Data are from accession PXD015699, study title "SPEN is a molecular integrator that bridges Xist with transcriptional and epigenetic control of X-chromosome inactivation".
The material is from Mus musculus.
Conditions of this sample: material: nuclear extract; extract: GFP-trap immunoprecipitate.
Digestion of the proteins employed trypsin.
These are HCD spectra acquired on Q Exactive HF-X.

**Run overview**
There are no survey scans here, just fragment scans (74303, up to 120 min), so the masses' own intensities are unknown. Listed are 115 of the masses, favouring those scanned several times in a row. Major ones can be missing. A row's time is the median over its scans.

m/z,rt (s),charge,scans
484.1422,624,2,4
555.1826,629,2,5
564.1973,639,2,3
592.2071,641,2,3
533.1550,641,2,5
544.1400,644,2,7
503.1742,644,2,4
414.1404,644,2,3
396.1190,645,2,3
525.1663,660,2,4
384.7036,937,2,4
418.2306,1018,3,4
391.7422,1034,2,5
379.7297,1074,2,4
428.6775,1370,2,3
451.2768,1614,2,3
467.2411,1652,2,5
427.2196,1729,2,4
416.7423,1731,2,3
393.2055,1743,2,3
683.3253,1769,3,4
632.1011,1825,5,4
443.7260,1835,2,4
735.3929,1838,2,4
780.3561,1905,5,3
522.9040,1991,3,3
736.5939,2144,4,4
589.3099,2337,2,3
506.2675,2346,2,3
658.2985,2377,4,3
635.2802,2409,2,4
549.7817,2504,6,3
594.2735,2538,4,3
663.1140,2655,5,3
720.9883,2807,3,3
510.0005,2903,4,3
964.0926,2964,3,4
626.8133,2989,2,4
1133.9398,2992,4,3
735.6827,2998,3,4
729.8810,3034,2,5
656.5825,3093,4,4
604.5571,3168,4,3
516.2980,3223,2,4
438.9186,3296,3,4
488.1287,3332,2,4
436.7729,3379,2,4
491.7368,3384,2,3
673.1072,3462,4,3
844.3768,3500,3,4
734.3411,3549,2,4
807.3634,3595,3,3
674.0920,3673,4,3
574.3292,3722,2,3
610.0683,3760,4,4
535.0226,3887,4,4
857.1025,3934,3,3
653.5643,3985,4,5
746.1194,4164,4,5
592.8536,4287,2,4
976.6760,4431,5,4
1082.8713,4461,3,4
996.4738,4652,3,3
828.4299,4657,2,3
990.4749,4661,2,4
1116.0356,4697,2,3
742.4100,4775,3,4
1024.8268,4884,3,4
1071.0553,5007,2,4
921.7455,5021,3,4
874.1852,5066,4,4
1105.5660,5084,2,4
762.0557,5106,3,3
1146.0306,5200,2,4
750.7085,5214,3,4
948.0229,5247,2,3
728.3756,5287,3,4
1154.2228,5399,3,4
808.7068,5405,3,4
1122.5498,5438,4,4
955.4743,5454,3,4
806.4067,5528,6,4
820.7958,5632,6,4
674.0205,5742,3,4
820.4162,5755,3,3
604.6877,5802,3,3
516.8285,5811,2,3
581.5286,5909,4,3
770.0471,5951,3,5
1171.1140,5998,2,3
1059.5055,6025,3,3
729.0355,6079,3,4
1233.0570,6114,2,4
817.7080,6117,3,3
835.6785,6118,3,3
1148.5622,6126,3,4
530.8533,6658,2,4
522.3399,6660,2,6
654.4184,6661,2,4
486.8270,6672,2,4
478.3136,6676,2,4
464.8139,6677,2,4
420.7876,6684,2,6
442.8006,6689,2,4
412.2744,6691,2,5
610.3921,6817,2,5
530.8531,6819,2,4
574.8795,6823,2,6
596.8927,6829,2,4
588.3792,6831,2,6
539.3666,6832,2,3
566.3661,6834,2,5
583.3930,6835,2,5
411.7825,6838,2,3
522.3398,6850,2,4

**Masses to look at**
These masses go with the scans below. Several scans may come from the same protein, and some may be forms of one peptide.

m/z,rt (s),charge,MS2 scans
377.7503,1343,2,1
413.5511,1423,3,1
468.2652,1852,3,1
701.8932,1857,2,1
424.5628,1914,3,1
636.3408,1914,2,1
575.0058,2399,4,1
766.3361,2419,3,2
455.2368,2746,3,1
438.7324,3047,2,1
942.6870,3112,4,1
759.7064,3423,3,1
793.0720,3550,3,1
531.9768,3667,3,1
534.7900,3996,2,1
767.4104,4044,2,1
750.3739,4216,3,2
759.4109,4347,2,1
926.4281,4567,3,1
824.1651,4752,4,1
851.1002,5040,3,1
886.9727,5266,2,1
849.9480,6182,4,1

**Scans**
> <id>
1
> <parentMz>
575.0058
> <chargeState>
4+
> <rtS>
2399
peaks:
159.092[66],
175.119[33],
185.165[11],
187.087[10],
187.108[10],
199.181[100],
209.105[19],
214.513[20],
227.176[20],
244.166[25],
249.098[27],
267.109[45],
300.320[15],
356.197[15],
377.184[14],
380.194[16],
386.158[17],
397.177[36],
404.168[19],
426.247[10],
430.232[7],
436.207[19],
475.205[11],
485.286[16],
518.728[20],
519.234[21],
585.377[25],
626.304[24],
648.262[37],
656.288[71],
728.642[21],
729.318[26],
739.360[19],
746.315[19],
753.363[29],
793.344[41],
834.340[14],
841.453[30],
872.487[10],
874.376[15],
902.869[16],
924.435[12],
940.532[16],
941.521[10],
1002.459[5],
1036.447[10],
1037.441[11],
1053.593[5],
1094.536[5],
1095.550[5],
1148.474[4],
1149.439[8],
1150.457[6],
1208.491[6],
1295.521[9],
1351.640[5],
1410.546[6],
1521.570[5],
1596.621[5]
Peak labels: 159.092 W immonium, 199.181 a2+, 209.105 internal HA, 227.176 b2+, 249.098 internal EH-H2O, 267.109 internal EH, 380.194 internal LEH, 386.158 internal EHH-H2O, 397.177 y7++, 404.168 internal EHH, 436.207 y4+, 475.205 internal EHHA, 518.728 y9++, 519.234 y9++ isotope, 648.262 y12++, 656.288 y6+, 728.642 y19+++, 793.344 y7+, 834.340 y15++, 902.869 y16++, 1036.447 y9+, 1037.441 y9+ isotope, 1208.491 y11+, 1295.521 y12+, 1410.546 y13+, 1596.621 y14+
Candidate: LLEHHAWDSGDGWHGYSSDK
Conf.: very high
From: Scaffold attachment factor B2 (Safb2, Q80YR5)

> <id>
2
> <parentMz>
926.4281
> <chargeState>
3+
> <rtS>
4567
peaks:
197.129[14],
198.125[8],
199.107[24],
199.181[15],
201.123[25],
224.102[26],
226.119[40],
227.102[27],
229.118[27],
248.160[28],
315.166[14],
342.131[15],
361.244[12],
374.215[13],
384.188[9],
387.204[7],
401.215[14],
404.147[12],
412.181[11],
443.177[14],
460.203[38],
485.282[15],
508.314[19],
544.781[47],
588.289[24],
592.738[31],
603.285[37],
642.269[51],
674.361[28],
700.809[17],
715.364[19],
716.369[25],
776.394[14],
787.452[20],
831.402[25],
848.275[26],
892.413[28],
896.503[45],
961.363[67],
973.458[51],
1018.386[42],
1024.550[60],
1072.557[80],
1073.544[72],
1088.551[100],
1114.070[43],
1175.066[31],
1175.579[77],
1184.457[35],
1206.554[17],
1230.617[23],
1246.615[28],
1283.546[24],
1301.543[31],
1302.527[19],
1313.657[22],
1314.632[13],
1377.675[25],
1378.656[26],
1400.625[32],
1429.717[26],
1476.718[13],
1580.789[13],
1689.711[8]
Peak labels: 544.781 y10++, 588.289 y11++, 592.738 b11-H2O++, 642.269 b12-H2O++, 674.361 y6+, 700.809 b13++, 787.452 y7+, 848.275 b7+, 961.363 b8+, 1018.386 b9+, 1024.550 y10-CH4SO+, 1088.551 y10+, 1175.579 y11+, 1184.457 b11-H2O+, 1246.615 y12+, 1283.546 b12-H2O+, 1301.543 b12+, 1313.657 y13-CH4SO+, 1377.675 y13+, 1400.625 b13+, 1476.718 y14+, 1689.711 b16+
Candidate: SMDHFDDIGPSVVMASPGM(ox)IQNGLSR
Conf.: high
From: Cleavage and polyadenylation specificity factor subunit 3 (Cpsf3, Q9QXK7)

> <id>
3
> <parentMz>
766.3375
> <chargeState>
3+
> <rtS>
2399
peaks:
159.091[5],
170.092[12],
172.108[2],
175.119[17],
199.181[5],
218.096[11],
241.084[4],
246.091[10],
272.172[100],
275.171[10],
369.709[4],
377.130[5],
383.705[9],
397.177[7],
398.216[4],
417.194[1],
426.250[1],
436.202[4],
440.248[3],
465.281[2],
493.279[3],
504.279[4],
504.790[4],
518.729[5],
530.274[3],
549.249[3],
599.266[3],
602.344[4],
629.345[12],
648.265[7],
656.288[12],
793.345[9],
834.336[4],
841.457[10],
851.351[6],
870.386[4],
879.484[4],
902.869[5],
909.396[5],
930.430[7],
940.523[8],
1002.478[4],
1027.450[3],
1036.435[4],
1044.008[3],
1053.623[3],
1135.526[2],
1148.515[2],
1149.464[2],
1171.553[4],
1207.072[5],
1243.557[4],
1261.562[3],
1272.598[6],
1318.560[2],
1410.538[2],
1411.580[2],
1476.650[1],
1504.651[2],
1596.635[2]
Same neutral mass as scan 1, at another charge and at about the same time. Recurring here: that scan's y7++, y9+, y9++, y12++, y13+, y14+, y15++ and y16++.
Peak labels: 159.091 W immonium, 199.181 a2+, 397.177 y7++, 436.202 y4+, 465.281 a4+, 493.279 b4+, 518.729 y9++, 599.266 y5+, 648.265 y12++, 656.288 y6+, 793.345 y7+, 834.336 y15++, 902.869 y16++, 1002.478 b8+, 1036.435 y9+, 1243.557 b11-H2O+, 1261.562 b11+, 1318.560 b12+, 1410.538 y13+, 1504.651 b13+, 1596.635 y14+
Candidate: LLEHHAWDSGDGWHGYSSDK
Conf.: very high
From: Scaffold attachment factor B2 (Safb2, Q80YR5)

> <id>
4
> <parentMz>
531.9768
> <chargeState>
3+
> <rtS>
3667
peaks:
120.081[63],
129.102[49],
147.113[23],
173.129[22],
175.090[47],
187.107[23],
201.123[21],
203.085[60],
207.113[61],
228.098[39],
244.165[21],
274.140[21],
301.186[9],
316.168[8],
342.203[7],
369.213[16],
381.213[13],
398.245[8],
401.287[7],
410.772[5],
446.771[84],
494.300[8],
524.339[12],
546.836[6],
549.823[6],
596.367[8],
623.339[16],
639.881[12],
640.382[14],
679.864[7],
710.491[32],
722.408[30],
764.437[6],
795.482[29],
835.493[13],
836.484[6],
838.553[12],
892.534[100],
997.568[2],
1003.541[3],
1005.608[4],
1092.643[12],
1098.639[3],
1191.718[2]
Peak labels: 129.102 y1-H2O+, 147.113 y1+, 173.129 internal IS-CO, 175.090 a2+, 187.107 y2-NH3+, 201.123 internal IS, 203.085 b2+, 274.140 internal SVS, 301.186 y3+, 316.168 b3+, 398.245 y7++, 446.771 y8++, 596.367 y11++, 639.881 y12++, 640.382 y12++ isotope, 795.482 y7+, 892.534 y8+, 1092.643 y10+, 1191.718 y11+
Candidate: MAISVSLPPLRQPGK
Conf.: very high
From: A-kinase anchoring protein 17A (Akap17a, A0AAA9WW07)

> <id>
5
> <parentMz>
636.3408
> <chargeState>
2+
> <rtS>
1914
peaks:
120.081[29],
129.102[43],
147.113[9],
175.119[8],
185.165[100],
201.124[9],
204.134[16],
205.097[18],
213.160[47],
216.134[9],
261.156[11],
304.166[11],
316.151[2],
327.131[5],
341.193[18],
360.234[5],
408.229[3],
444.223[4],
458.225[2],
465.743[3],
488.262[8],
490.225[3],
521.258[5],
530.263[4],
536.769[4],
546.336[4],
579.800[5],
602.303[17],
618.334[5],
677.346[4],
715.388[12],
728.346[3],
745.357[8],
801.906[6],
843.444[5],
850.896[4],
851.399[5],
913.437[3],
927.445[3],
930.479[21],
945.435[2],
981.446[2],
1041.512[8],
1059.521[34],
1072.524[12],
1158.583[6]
Peak labels: 120.081 F immonium, 129.102 y1-H2O+, 147.113 y1+, 185.165 a2+, 204.134 y2+, 213.160 b2+, 316.151 internal VES, 341.193 y3+, 458.225 internal ESQI, 465.743 y8++, 488.262 y4+, 521.258 y9-H2O++, 530.263 y9++, 579.800 y10++, 602.303 y5+, 715.388 y6+, 843.444 y7+, 930.479 y8+, 1041.512 y9-H2O+, 1059.521 y9+, 1158.583 y10+
Candidate: IVESQINFHGK
Conf.: very high
From: Deleted in azoospermia-like (Dazl, Q64368)

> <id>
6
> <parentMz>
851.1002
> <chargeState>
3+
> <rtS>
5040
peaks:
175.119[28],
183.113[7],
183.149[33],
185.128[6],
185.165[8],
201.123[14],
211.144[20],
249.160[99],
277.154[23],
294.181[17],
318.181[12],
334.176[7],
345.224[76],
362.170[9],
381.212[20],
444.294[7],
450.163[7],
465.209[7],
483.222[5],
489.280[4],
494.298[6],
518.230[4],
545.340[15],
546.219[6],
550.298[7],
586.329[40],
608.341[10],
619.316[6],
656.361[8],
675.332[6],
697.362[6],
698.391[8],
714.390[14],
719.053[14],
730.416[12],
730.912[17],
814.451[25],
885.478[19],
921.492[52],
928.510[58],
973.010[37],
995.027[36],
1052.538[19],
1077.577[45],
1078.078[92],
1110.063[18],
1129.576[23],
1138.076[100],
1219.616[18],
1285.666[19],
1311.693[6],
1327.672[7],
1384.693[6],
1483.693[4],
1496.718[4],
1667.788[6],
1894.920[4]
Peak labels: 249.160 a2+, 277.154 b2+, 294.181 y2+, 334.176 b3+, 381.212 y3+, 450.163 internal YGND, 494.298 y4+, 546.219 b5-NH3+, 608.341 y5+, 656.361 y11++, 921.492 y8+, 995.027 y17++, 1052.538 y18++, 1129.576 b20++, 1138.076 y20++, 1219.616 y21++, 1311.693 y11+, 1483.693 b13+
Candidate: LYGNDFSQTTISRFEALNLSFK
Conf.: very high
From: POU domain, class 2, transcription factor 1 (Pou2f1, P25425) (or a close relative)

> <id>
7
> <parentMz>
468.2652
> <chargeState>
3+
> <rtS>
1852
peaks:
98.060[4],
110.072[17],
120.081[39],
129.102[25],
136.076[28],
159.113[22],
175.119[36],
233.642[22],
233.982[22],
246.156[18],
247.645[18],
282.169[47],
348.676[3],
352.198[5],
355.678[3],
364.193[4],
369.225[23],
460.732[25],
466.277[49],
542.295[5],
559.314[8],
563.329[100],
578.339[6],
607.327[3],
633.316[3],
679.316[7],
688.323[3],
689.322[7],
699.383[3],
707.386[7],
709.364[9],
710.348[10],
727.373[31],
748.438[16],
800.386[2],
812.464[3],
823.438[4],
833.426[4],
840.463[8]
Peak labels: 175.119 y1+, 233.642 y4++, 282.169 y5++, 352.198 y3-NH3+, 355.678 b7-NH3++, 364.193 b7++, 369.225 y3+, 466.277 y4+, 542.295 b5+, 563.329 y5+, 699.383 a7+, 709.364 b7-H2O+, 710.348 b7-NH3+, 727.373 b7+, 812.464 a8+, 823.438 b8-NH3+, 840.463 b8+
Candidate: KLNEGQGLPPPPR
Conf.: very high
From: Scaffold attachment factor B2 (Safb2, Q80YR5)

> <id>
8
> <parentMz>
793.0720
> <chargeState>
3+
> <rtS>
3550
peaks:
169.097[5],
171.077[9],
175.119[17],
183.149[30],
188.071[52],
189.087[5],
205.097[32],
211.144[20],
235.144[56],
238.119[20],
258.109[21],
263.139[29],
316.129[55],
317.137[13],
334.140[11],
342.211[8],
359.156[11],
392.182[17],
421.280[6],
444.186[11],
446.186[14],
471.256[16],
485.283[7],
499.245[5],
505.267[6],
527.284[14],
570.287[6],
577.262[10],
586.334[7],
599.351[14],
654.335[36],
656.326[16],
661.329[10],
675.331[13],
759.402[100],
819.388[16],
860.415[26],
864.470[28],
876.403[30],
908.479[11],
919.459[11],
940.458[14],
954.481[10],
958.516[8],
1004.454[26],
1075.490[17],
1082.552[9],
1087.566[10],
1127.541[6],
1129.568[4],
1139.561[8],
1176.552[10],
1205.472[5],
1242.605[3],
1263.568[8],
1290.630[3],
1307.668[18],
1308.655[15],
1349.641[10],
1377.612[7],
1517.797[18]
Peak labels: 169.097 internal PA, 171.077 internal ST-H2O, 183.149 internal PL-CO, 189.087 internal ST, 205.097 y1+, 211.144 internal PL, 258.109 internal EQ, 316.129 y2-H2O+, 334.140 y2+, 342.211 b4+, 359.156 internal TQE, 421.280 internal PLPI, 444.186 y3-H2O+, 446.186 internal STQE, 471.256 b5+, 527.284 internal PISTQ, 570.287 b11++, 599.351 b6+, 654.335 b13++, 656.326 internal PISTQE, 759.402 b15++, 860.415 y7+, 864.470 b17++, 954.481 b9+, 958.516 b19++, 1082.552 b10+, 1139.561 b11+, 1290.630 b13-NH3+, 1307.668 b13+, 1517.797 b15+
Candidate: KAAAEKPEEQGPAPLPISTQEW
Conf.: very high
From: SIN3-HDAC complex-associated factor (Sinhcaf, Q8C8M1)

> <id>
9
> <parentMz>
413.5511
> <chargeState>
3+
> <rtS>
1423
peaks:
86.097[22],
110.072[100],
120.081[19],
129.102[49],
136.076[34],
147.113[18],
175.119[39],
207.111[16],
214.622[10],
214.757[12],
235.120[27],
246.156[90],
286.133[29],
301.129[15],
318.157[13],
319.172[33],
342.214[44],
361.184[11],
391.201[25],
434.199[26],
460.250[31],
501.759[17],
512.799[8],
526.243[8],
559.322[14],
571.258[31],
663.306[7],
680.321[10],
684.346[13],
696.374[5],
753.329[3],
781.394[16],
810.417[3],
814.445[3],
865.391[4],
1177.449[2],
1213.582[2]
Peak labels: 110.072 H immonium, 175.119 y1+, 246.156 y2+, 361.184 y3+, 460.250 y4+, 526.243 b4-NH3+, 559.322 y5+, 663.306 b5-NH3+, 680.321 b5+, 696.374 y6+, 810.417 y7+
Candidate: KNWNHVVDAR
Conf.: very high
From: SIN3-HDAC complex-associated factor (Sinhcaf, Q8C8M1)

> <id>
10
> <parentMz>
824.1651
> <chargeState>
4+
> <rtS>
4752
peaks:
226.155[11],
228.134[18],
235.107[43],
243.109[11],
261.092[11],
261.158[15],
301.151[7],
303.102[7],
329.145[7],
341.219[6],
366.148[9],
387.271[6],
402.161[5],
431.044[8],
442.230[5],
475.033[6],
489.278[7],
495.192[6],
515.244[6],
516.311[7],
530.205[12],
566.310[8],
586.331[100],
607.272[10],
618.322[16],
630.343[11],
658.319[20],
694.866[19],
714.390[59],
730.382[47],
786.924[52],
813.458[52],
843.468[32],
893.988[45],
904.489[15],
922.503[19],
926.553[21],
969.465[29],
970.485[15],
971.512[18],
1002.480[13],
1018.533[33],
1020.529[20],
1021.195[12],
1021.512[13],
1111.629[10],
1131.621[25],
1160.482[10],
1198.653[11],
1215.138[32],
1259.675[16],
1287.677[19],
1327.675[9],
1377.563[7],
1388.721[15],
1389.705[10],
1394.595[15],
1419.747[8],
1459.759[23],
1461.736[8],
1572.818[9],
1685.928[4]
Peak labels: 226.155 internal KP, 228.134 internal LN, 235.107 b2+, 243.109 internal NQ, 261.092 internal ME, 329.145 internal AEQ, 366.148 b3+, 387.271 y3+, 442.230 internal IAEQ, 495.192 b4+, 516.311 y4+, 566.310 y9++, 630.343 y10++, 694.866 y11++, 730.382 y12++, 786.924 y13++, 843.468 y14++, 893.988 y15++, 904.489 y7+, 1018.533 y8+, 1020.529 y26+++, 1131.621 y9+, 1215.138 y21++, 1259.675 y10+, 1377.563 b12-NH3+, 1388.721 y11+, 1394.595 b12+, 1459.759 y12+, 1685.928 y14+
Candidate: SFMENQKPTSEDITLIAEQLNMEKEVIR
Conf.: very high
From: POU domain, class 2, transcription factor 1 (Pou2f1, P25425)

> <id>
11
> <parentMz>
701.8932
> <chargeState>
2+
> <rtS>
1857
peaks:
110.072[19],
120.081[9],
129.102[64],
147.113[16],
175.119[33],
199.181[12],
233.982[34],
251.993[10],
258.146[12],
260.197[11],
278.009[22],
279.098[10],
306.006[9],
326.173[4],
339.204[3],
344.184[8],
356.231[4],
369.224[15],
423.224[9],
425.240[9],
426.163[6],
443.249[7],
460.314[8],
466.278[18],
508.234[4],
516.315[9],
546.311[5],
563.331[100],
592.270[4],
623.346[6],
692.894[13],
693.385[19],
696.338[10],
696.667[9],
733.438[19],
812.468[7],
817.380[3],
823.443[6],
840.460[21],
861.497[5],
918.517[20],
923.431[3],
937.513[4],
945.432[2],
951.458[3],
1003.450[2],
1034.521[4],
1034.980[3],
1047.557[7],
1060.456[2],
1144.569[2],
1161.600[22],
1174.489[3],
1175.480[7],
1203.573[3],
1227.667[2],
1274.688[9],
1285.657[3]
Same neutral mass as scan 7, in a different charge state and at about the same time. Recurring here: that scan's b8+, y1+, y3+, y4+ and y5+.
Peak labels: 175.119 y1+, 339.204 b3-NH3+, 356.231 b3+, 369.224 y3+, 466.278 y4+, 563.331 y5+, 692.894 precursor-H2O++, 693.385 precursor-NH3++, 733.438 y7+, 812.468 a8+, 840.460 b8+, 861.497 y8+, 918.517 y9+, 937.513 b9+, 1047.557 y10+, 1144.569 y11-NH3+, 1161.600 y11+, 1274.688 y12+
Candidate: KLNEGQGLPPPPR
Conf.: very high
From: Scaffold attachment factor B2 (Safb2, Q80YR5)

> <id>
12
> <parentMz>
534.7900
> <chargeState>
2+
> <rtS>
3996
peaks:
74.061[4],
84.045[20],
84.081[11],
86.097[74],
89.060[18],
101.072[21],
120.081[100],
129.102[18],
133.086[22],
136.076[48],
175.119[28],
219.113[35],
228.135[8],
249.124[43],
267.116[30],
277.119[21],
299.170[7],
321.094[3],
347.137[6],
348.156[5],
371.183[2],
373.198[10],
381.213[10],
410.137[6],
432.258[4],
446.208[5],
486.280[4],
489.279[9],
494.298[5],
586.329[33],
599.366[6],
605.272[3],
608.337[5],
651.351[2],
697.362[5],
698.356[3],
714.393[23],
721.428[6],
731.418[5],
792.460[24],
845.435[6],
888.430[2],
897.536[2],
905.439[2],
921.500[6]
Relative to scan 6, the neutral mass is about 1482.71 Da lighter. Recurring here: that scan's y3+, y4+, y5+ and y8+.
Peak labels: 84.045 E-H2O immonium, 84.081 K-NH3 immonium, 86.097 L/I immonium, 120.081 F immonium, 129.102 y1-H2O+, 228.135 internal LN, 249.124 a2+, 277.119 b2+, 299.170 internal ALN, 348.156 b3+, 381.213 y3+, 494.298 y4+, 608.337 y5+, 721.428 y6+, 792.460 y7+, 905.439 b8-NH3+, 921.500 y8+
Candidate: FEALNLSFK
Conf.: very high
From: POU domain, class 2, transcription factor 1 (Pou2f1, P25425) (or a close relative)

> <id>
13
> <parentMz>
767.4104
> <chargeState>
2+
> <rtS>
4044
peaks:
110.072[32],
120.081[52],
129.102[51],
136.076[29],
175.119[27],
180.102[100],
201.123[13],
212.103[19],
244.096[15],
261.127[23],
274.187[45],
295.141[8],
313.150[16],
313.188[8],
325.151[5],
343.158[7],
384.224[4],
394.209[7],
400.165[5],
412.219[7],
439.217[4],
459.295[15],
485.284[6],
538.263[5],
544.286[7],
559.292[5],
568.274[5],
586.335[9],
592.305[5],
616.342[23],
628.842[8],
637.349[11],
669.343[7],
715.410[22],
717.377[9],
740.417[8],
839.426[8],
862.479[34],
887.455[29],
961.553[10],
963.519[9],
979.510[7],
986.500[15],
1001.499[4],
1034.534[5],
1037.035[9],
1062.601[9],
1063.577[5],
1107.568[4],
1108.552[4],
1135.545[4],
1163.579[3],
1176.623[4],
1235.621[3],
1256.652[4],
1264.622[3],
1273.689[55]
Peak labels: 120.081 F immonium, 175.119 y1+, 261.127 b2+, 274.187 y2+, 295.141 internal PNT-H2O, 313.150 internal PNT, 343.158 internal GGID, 412.219 internal PNTV, 559.292 internal PNTVF, 616.342 y6+, 637.349 y12++, 715.410 y7+, 862.479 y8+, 961.553 y9+, 1062.601 y10+, 1273.689 y12+
Candidate: IM(ox)PNTVFVGGIDVR
Conf.: very high
From: Deleted in azoospermia-like (Dazl, Q64368)

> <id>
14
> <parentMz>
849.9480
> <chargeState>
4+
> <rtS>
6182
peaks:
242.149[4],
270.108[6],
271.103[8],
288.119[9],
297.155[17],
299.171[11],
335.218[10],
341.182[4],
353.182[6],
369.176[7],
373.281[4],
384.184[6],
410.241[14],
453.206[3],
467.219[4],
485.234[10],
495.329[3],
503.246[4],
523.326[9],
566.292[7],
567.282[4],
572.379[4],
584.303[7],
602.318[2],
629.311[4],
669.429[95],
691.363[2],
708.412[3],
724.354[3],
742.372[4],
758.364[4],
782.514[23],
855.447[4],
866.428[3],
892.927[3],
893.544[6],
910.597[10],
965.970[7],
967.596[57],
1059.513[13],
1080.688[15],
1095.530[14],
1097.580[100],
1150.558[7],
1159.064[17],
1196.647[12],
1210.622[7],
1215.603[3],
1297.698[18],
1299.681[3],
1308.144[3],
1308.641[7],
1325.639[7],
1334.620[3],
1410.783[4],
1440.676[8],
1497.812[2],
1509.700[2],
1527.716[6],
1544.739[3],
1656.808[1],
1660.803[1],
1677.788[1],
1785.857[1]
Peak labels: 242.149 internal QI, 270.108 b3-H2O+, 288.119 b3+, 297.155 internal PAQ, 299.171 internal QLG, 335.218 y6++, 369.176 b4-H2O+, 373.281 y3+, 410.241 internal QLPA, 523.326 internal PAQLL, 572.379 y5+, 669.429 y6+, 724.354 b7-H2O+, 742.372 b7+, 782.514 y7+, 855.447 b8+, 892.927 b16++, 893.544 y8-NH3+, 967.596 y9+, 1059.513 b19++, 1080.688 y10+, 1150.558 b21-NH3++, 1159.064 b21++, 1210.622 b11+, 1215.603 b22++, 1308.144 b24++, 1308.641 b24++ isotope, 1325.639 b12+, 1440.676 b13+, 1509.700 b14-H2O+, 1527.716 b14+
Candidate: ADTVNQILHAFDDSKEYVAAQLGQLPAQLLK
Conf.: very high
From: Scaffold attachment factor B2 (Safb2, Q80YR5)

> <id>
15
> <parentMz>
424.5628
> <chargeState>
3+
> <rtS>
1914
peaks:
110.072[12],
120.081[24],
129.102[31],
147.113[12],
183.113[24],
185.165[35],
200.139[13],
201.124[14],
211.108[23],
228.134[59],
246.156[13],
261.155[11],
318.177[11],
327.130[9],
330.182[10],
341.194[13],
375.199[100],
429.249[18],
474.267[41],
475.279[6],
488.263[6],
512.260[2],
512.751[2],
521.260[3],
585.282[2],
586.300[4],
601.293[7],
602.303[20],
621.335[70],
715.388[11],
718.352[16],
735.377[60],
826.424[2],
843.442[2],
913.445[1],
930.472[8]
Same neutral mass as scan 5, at another charge and at about the same time. Shared peaks include that scan's y1+, y3+, y4+, y5+, y6+, y7+ and y8+.
Peak labels: 110.072 H immonium, 120.081 F immonium, 129.102 y1-H2O+, 147.113 y1+, 185.165 a2+, 341.194 y3+, 488.263 y4+, 512.260 internal INFH, 521.260 y9-H2O++, 585.282 y5-NH3+, 602.303 y5+, 715.388 y6+, 826.424 y7-NH3+, 843.442 y7+, 913.445 y8-NH3+, 930.472 y8+
Candidate: IVESQINFHGK
Conf.: very high
From: Deleted in azoospermia-like (Dazl, Q64368)
Probable second peptide in the scan: INFVGGNK (2+), giving 228.134 b2+, 261.155 y2+, 318.177 y3+, 375.199 y4+, 474.267 b4+, 621.335 y6+, 735.377 y7+

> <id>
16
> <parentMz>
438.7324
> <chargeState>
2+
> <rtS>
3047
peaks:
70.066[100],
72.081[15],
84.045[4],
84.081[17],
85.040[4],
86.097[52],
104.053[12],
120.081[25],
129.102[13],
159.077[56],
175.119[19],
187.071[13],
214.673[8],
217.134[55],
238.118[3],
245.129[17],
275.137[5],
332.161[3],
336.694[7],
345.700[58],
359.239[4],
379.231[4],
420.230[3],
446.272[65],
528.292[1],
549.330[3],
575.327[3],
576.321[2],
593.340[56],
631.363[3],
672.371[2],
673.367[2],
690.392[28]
Peak labels: 70.066 P immonium, 86.097 L/I immonium, 120.081 F immonium, 159.077 a2+, 175.119 y1+, 187.071 b2+, 217.134 internal PF-CO, 245.129 internal PF, 332.161 internal PFS, 336.694 y6-H2O++, 345.700 y6++, 359.239 y3+, 446.272 y4+, 575.327 y5-H2O+, 593.340 y5+, 673.367 y6-NH3+, 690.392 y6+
Candidate: DAPFSALR
Conf.: very high
From: A-kinase anchoring protein 17A (Akap17a, A0AAA9WW07)

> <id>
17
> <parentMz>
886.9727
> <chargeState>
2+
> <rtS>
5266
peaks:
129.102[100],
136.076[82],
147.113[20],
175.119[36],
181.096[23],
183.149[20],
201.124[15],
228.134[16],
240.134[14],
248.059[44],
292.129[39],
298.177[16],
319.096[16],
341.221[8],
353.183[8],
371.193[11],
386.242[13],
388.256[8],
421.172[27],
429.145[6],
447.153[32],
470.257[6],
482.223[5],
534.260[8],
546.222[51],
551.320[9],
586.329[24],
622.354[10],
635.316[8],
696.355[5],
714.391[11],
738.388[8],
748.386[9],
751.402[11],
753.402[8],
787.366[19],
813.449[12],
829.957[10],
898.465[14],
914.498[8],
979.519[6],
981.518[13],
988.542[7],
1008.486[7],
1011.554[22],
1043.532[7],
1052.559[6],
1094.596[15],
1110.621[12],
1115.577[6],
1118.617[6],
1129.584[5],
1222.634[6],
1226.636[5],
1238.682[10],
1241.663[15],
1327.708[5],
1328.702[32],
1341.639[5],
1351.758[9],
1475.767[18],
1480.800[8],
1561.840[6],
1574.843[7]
Peak labels: 136.076 Y immonium, 175.119 y1+, 181.096 b2-H2O+, 298.177 b3+, 738.388 y11++, 753.402 y5+, 981.518 y7+, 1094.596 y8+, 1241.663 y9+, 1328.702 y10+, 1475.767 y11+, 1574.843 y12+
Candidate: TPVFSFLDLTYWKR
Conf.: very high
From: SIN3-HDAC complex-associated factor (Sinhcaf, Q8C8M1)

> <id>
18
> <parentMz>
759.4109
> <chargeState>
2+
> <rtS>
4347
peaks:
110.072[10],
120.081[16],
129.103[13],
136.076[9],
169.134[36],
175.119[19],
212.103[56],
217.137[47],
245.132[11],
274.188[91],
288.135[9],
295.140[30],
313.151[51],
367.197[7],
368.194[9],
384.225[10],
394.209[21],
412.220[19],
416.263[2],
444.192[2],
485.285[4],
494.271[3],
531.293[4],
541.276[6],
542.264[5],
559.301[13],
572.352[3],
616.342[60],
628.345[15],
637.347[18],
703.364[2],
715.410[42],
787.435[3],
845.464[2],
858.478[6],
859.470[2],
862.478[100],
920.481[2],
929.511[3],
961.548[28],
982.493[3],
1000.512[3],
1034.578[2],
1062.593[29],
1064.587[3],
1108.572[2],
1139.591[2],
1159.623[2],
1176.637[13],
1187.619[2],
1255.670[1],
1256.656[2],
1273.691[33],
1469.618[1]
Against scan 13, this peptide measures about 16.00 Da lighter. The peaks in common include that scan's y2+, y6+, y7+, y8+, y9+, y10+, y12+ and y12++. Moved by the same mass: scan 13's b2+ to 245.132.
Peak labels: 120.081 F immonium, 175.119 y1+, 212.103 internal PN, 217.137 a2+, 245.132 b2+, 274.188 y2+, 295.140 internal PNT-H2O, 313.151 internal PNT, 412.220 internal PNTV, 444.192 internal MPNT, 616.342 y6+, 628.345 y12-H2O++, 637.347 y12++, 715.410 y7+, 862.478 y8+, 961.548 y9+, 1062.593 y10+, 1176.637 y11+, 1255.670 y12-H2O+, 1256.656 y12-NH3+, 1273.691 y12+
Candidate: IMPNTVFVGGIDVR
Conf.: very high
From: Deleted in azoospermia-like (Dazl, Q64368)

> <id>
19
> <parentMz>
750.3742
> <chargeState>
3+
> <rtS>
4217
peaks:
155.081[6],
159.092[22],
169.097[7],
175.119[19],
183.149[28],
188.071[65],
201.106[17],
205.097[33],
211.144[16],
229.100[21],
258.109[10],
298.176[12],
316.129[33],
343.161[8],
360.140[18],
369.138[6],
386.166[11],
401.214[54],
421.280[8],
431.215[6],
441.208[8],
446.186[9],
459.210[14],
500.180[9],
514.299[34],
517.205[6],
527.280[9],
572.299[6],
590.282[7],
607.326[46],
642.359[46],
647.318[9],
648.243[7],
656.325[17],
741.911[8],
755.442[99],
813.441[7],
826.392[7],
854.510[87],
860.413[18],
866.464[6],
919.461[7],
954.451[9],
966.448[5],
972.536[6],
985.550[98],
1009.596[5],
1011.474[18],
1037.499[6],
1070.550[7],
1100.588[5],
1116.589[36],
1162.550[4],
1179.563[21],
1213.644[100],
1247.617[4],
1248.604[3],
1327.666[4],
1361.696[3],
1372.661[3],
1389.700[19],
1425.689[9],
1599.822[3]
Compared with scan 8, the neutral mass is about 128.09 Da lighter. The peaks in common include that scan's y1+ and y7+. Moved by the same mass: scan 8's b5+ to 343.161 (b4+ here), b9+ to 826.392 (b8+ here), b10+ to 954.451 (b9+ here), b11+ to 1011.474 (b10+ here), b13+ to 1179.563 (b12+ here).
Peak labels: 159.092 W immonium, 205.097 y1+, 316.129 y2-H2O+, 343.161 b4+, 590.282 b12++, 826.392 b8+, 860.413 y7+, 954.451 b9+, 1011.474 b10+, 1070.550 y9+, 1179.563 b12+, 1361.696 a14+, 1372.661 b14-NH3+, 1389.700 b14+, 1599.822 b16+
Candidate: AAAEKPEEQGPAPLPISTQEW
Conf.: high
From: SIN3-HDAC complex-associated factor (Sinhcaf, Q8C8M1)

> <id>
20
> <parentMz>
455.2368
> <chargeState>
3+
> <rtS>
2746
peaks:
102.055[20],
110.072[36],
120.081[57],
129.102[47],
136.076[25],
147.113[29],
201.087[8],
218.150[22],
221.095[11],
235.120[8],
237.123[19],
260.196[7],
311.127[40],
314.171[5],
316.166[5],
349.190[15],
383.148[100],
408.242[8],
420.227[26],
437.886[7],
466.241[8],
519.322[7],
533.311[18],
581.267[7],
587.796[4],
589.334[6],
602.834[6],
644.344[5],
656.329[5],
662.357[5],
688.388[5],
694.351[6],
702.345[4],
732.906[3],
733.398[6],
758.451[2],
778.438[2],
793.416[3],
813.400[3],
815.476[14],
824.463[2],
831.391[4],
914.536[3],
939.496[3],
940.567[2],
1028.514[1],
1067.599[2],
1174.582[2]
Peak labels: 102.055 E immonium, 129.102 y1-H2O+, 147.113 y1+, 218.150 y2+, 314.171 internal LEA, 316.166 internal LAM, 349.190 y3+, 420.227 y4+, 533.311 y5+, 644.344 y6-H2O+, 662.357 y6+, 702.345 b6+, 733.398 y7+, 831.391 b7+
Candidate: MKELEAELAMAK
Conf.: very high
From: Kazrin (Kazn, Q69ZS8)
Probable second peptide in the scan: SQIHDIVLVGGSTRIPK (4+), giving 466.241 b4+, 581.267 b5+, 694.351 b6+, 758.451 y7+, 793.416 b7+, 815.476 y8+, 914.536 y9+

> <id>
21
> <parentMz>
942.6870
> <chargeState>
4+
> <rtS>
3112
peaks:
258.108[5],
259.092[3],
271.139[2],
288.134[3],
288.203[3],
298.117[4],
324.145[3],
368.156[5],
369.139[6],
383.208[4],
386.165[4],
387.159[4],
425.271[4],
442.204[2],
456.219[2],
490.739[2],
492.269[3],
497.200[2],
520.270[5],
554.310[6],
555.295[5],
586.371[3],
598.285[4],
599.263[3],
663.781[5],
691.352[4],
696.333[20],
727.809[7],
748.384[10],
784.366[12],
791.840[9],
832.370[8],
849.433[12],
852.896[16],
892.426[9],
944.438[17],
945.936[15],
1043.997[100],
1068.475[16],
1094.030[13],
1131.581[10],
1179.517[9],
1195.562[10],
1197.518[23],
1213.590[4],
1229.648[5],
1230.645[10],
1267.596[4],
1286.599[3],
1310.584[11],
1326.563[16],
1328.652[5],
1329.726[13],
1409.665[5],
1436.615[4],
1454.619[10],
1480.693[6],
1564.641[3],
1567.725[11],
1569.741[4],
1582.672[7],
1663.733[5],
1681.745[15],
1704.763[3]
Peak labels: 258.108 internal EQ, 259.092 internal EE, 288.134 a2+, 288.203 y2+, 298.117 b2-H2O+, 324.145 internal WH, 368.156 internal EQQ-H2O, 383.208 internal PVW, 386.165 internal EQQ, 490.739 y8++, 554.310 y4+, 598.285 y10++, 599.263 b10++, 663.781 b11++, 696.333 y18+++, 727.809 b12++, 748.384 y6+, 784.366 y14++, 791.840 b13++, 832.370 b14-H2O++, 849.433 y7+, 852.896 y15++, 945.936 y16++, 1043.997 y18++, 1068.475 b9+, 1179.517 b10-H2O+, 1195.562 y10+, 1197.518 b10+, 1310.584 y11+, 1326.563 b11+, 1409.665 y12+, 1436.615 b12-H2O+, 1454.619 b12+, 1480.693 y13+, 1567.725 y14+, 1582.672 b13+, 1663.733 b14-H2O+, 1681.745 b14+
Candidate: EWAEHSSQLEEQQVPVWHSAVDTNMTGHEHIR
Conf.: very high
From: Scaffold attachment factor B2 (Safb2, Q80YR5)

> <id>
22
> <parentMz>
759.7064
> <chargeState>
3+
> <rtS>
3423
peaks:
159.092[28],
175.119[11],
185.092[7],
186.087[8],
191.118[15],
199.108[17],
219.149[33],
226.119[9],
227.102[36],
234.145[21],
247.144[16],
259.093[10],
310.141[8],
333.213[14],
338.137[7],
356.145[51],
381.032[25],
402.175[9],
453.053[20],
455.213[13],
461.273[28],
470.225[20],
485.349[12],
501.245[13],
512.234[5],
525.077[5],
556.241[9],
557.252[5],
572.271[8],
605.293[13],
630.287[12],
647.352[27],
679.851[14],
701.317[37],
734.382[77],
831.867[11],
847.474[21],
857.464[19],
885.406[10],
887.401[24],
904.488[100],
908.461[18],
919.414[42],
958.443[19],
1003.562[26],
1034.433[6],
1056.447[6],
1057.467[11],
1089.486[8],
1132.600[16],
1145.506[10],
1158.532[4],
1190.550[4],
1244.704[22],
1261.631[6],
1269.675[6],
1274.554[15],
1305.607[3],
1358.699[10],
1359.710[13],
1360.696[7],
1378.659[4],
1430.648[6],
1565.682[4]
Peak labels: 159.092 W immonium, 186.087 internal GQ, 191.118 a2+, 199.108 internal EP-CO, 227.102 internal EP, 234.145 y2+, 259.093 internal EE, 333.213 y3+, 338.137 internal EPE-H2O, 356.145 internal EPE, 402.175 internal SWGA, 455.213 internal PEEV, 461.273 y5+, 512.234 internal PEEVG, 605.293 b5+, 647.352 y6+, 679.851 y13++, 734.382 y7+, 847.474 y8+, 904.488 y9+, 919.414 b8+, 1003.562 y10+, 1132.600 y11+, 1145.506 b10+, 1261.631 y12+, 1274.554 b11+, 1358.699 y13+, 1359.710 y13+ isotope, 1430.648 b13+
Candidate: AFKEEGQEPEEVGISWGAVSK
Conf.: very high
From: Scaffold attachment factor B2 (Safb2, Q80YR5)

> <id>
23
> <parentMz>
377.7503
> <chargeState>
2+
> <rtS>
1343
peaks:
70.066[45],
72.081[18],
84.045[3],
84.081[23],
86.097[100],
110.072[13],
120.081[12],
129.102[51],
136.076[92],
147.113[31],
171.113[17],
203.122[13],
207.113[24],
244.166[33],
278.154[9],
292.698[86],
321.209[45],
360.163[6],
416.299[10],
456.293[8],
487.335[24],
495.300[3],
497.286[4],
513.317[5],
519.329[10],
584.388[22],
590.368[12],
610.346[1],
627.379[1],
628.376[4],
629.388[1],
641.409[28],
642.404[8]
Peak labels: 70.066 P immonium, 84.081 K-NH3 immonium, 86.097 L/I immonium, 129.102 y1-H2O+, 147.113 y1+, 171.113 b2+, 292.698 y5++, 321.209 y6++, 416.299 y3+, 487.335 y4+, 584.388 y5+, 641.409 y6+
Candidate: LGPAIRK
Conf.: high
From: Deleted in azoospermia-like (Dazl, Q64368) (or a close relative)

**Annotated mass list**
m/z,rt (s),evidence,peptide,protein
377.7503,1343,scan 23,LGPAIRK,Dazl (or a close relative)
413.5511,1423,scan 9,KNWNHVVDAR,Sinhcaf
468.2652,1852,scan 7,KLNEGQGLPPPPR,Safb2
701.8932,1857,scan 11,KLNEGQGLPPPPR,Safb2
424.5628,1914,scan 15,IVESQINFHGK,Dazl
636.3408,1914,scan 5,IVESQINFHGK,Dazl
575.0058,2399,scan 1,LLEHHAWDSGDGWHGYSSDK,Safb2
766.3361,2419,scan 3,LLEHHAWDSGDGWHGYSSDK,Safb2
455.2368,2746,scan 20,MKELEAELAMAK,Kazn
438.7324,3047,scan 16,DAPFSALR,Akap17a
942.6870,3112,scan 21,EWAEHSSQLEEQQVPVWHSAVDTNMTGHEHIR,Safb2
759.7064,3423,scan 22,AFKEEGQEPEEVGISWGAVSK,Safb2
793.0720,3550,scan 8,KAAAEKPEEQGPAPLPISTQEW,Sinhcaf
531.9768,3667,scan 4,MAISVSLPPLRQPGK,Akap17a
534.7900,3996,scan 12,FEALNLSFK,Pou2f1 (or a close relative)
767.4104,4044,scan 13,IM(ox)PNTVFVGGIDVR,Dazl
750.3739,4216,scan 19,AAAEKPEEQGPAPLPISTQEW,Sinhcaf
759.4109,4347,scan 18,IMPNTVFVGGIDVR,Dazl
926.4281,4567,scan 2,SMDHFDDIGPSVVMASPGM(ox)IQNGLSR,Cpsf3
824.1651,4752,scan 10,SFMENQKPTSEDITLIAEQLNMEKEVIR,Pou2f1
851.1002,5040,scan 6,LYGNDFSQTTISRFEALNLSFK,Pou2f1 (or a close relative)
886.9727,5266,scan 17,TPVFSFLDLTYWKR,Sinhcaf
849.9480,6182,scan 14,ADTVNQILHAFDDSKEYVAAQLGQLPAQLLK,Safb2

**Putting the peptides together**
- Scans 1, 3, 7, 11, 14, 21 and 22: 5 peptides of Scaffold attachment factor B2 (Safb2, Q80YR5). These scans cover residues 58-78, 144-174, 851-883 and 887-918 of its 991 residues.
- Scans 4 and 16: 2 peptides of A-kinase anchoring protein 17A (Akap17a, A0AAA9WW07). These scans cover residues 30-44 and 63-70 of its 717 residues.
- Scans 5, 13, 15, 18 and 23: 3 peptides of Deleted in azoospermia-like (Dazl, Q64368). These scans cover residues 37-50, 96-106 and 110-116 of its 298 residues. 1 of the peptides could also come from a close relative.
- Scans 6, 10 and 12: 3 peptides of POU domain, class 2, transcription factor 1 (Pou2f1, P25425). These scans cover residues 317-338 and 400-427 of its 770 residues. 2 of the peptides could also come from a close relative.
- Scans 8, 9, 17 and 19: 4 peptides of SIN3-HDAC complex-associated factor (Sinhcaf, Q8C8M1). These scans cover residues 72-81, 156-169 and 200-221 of its 221 residues.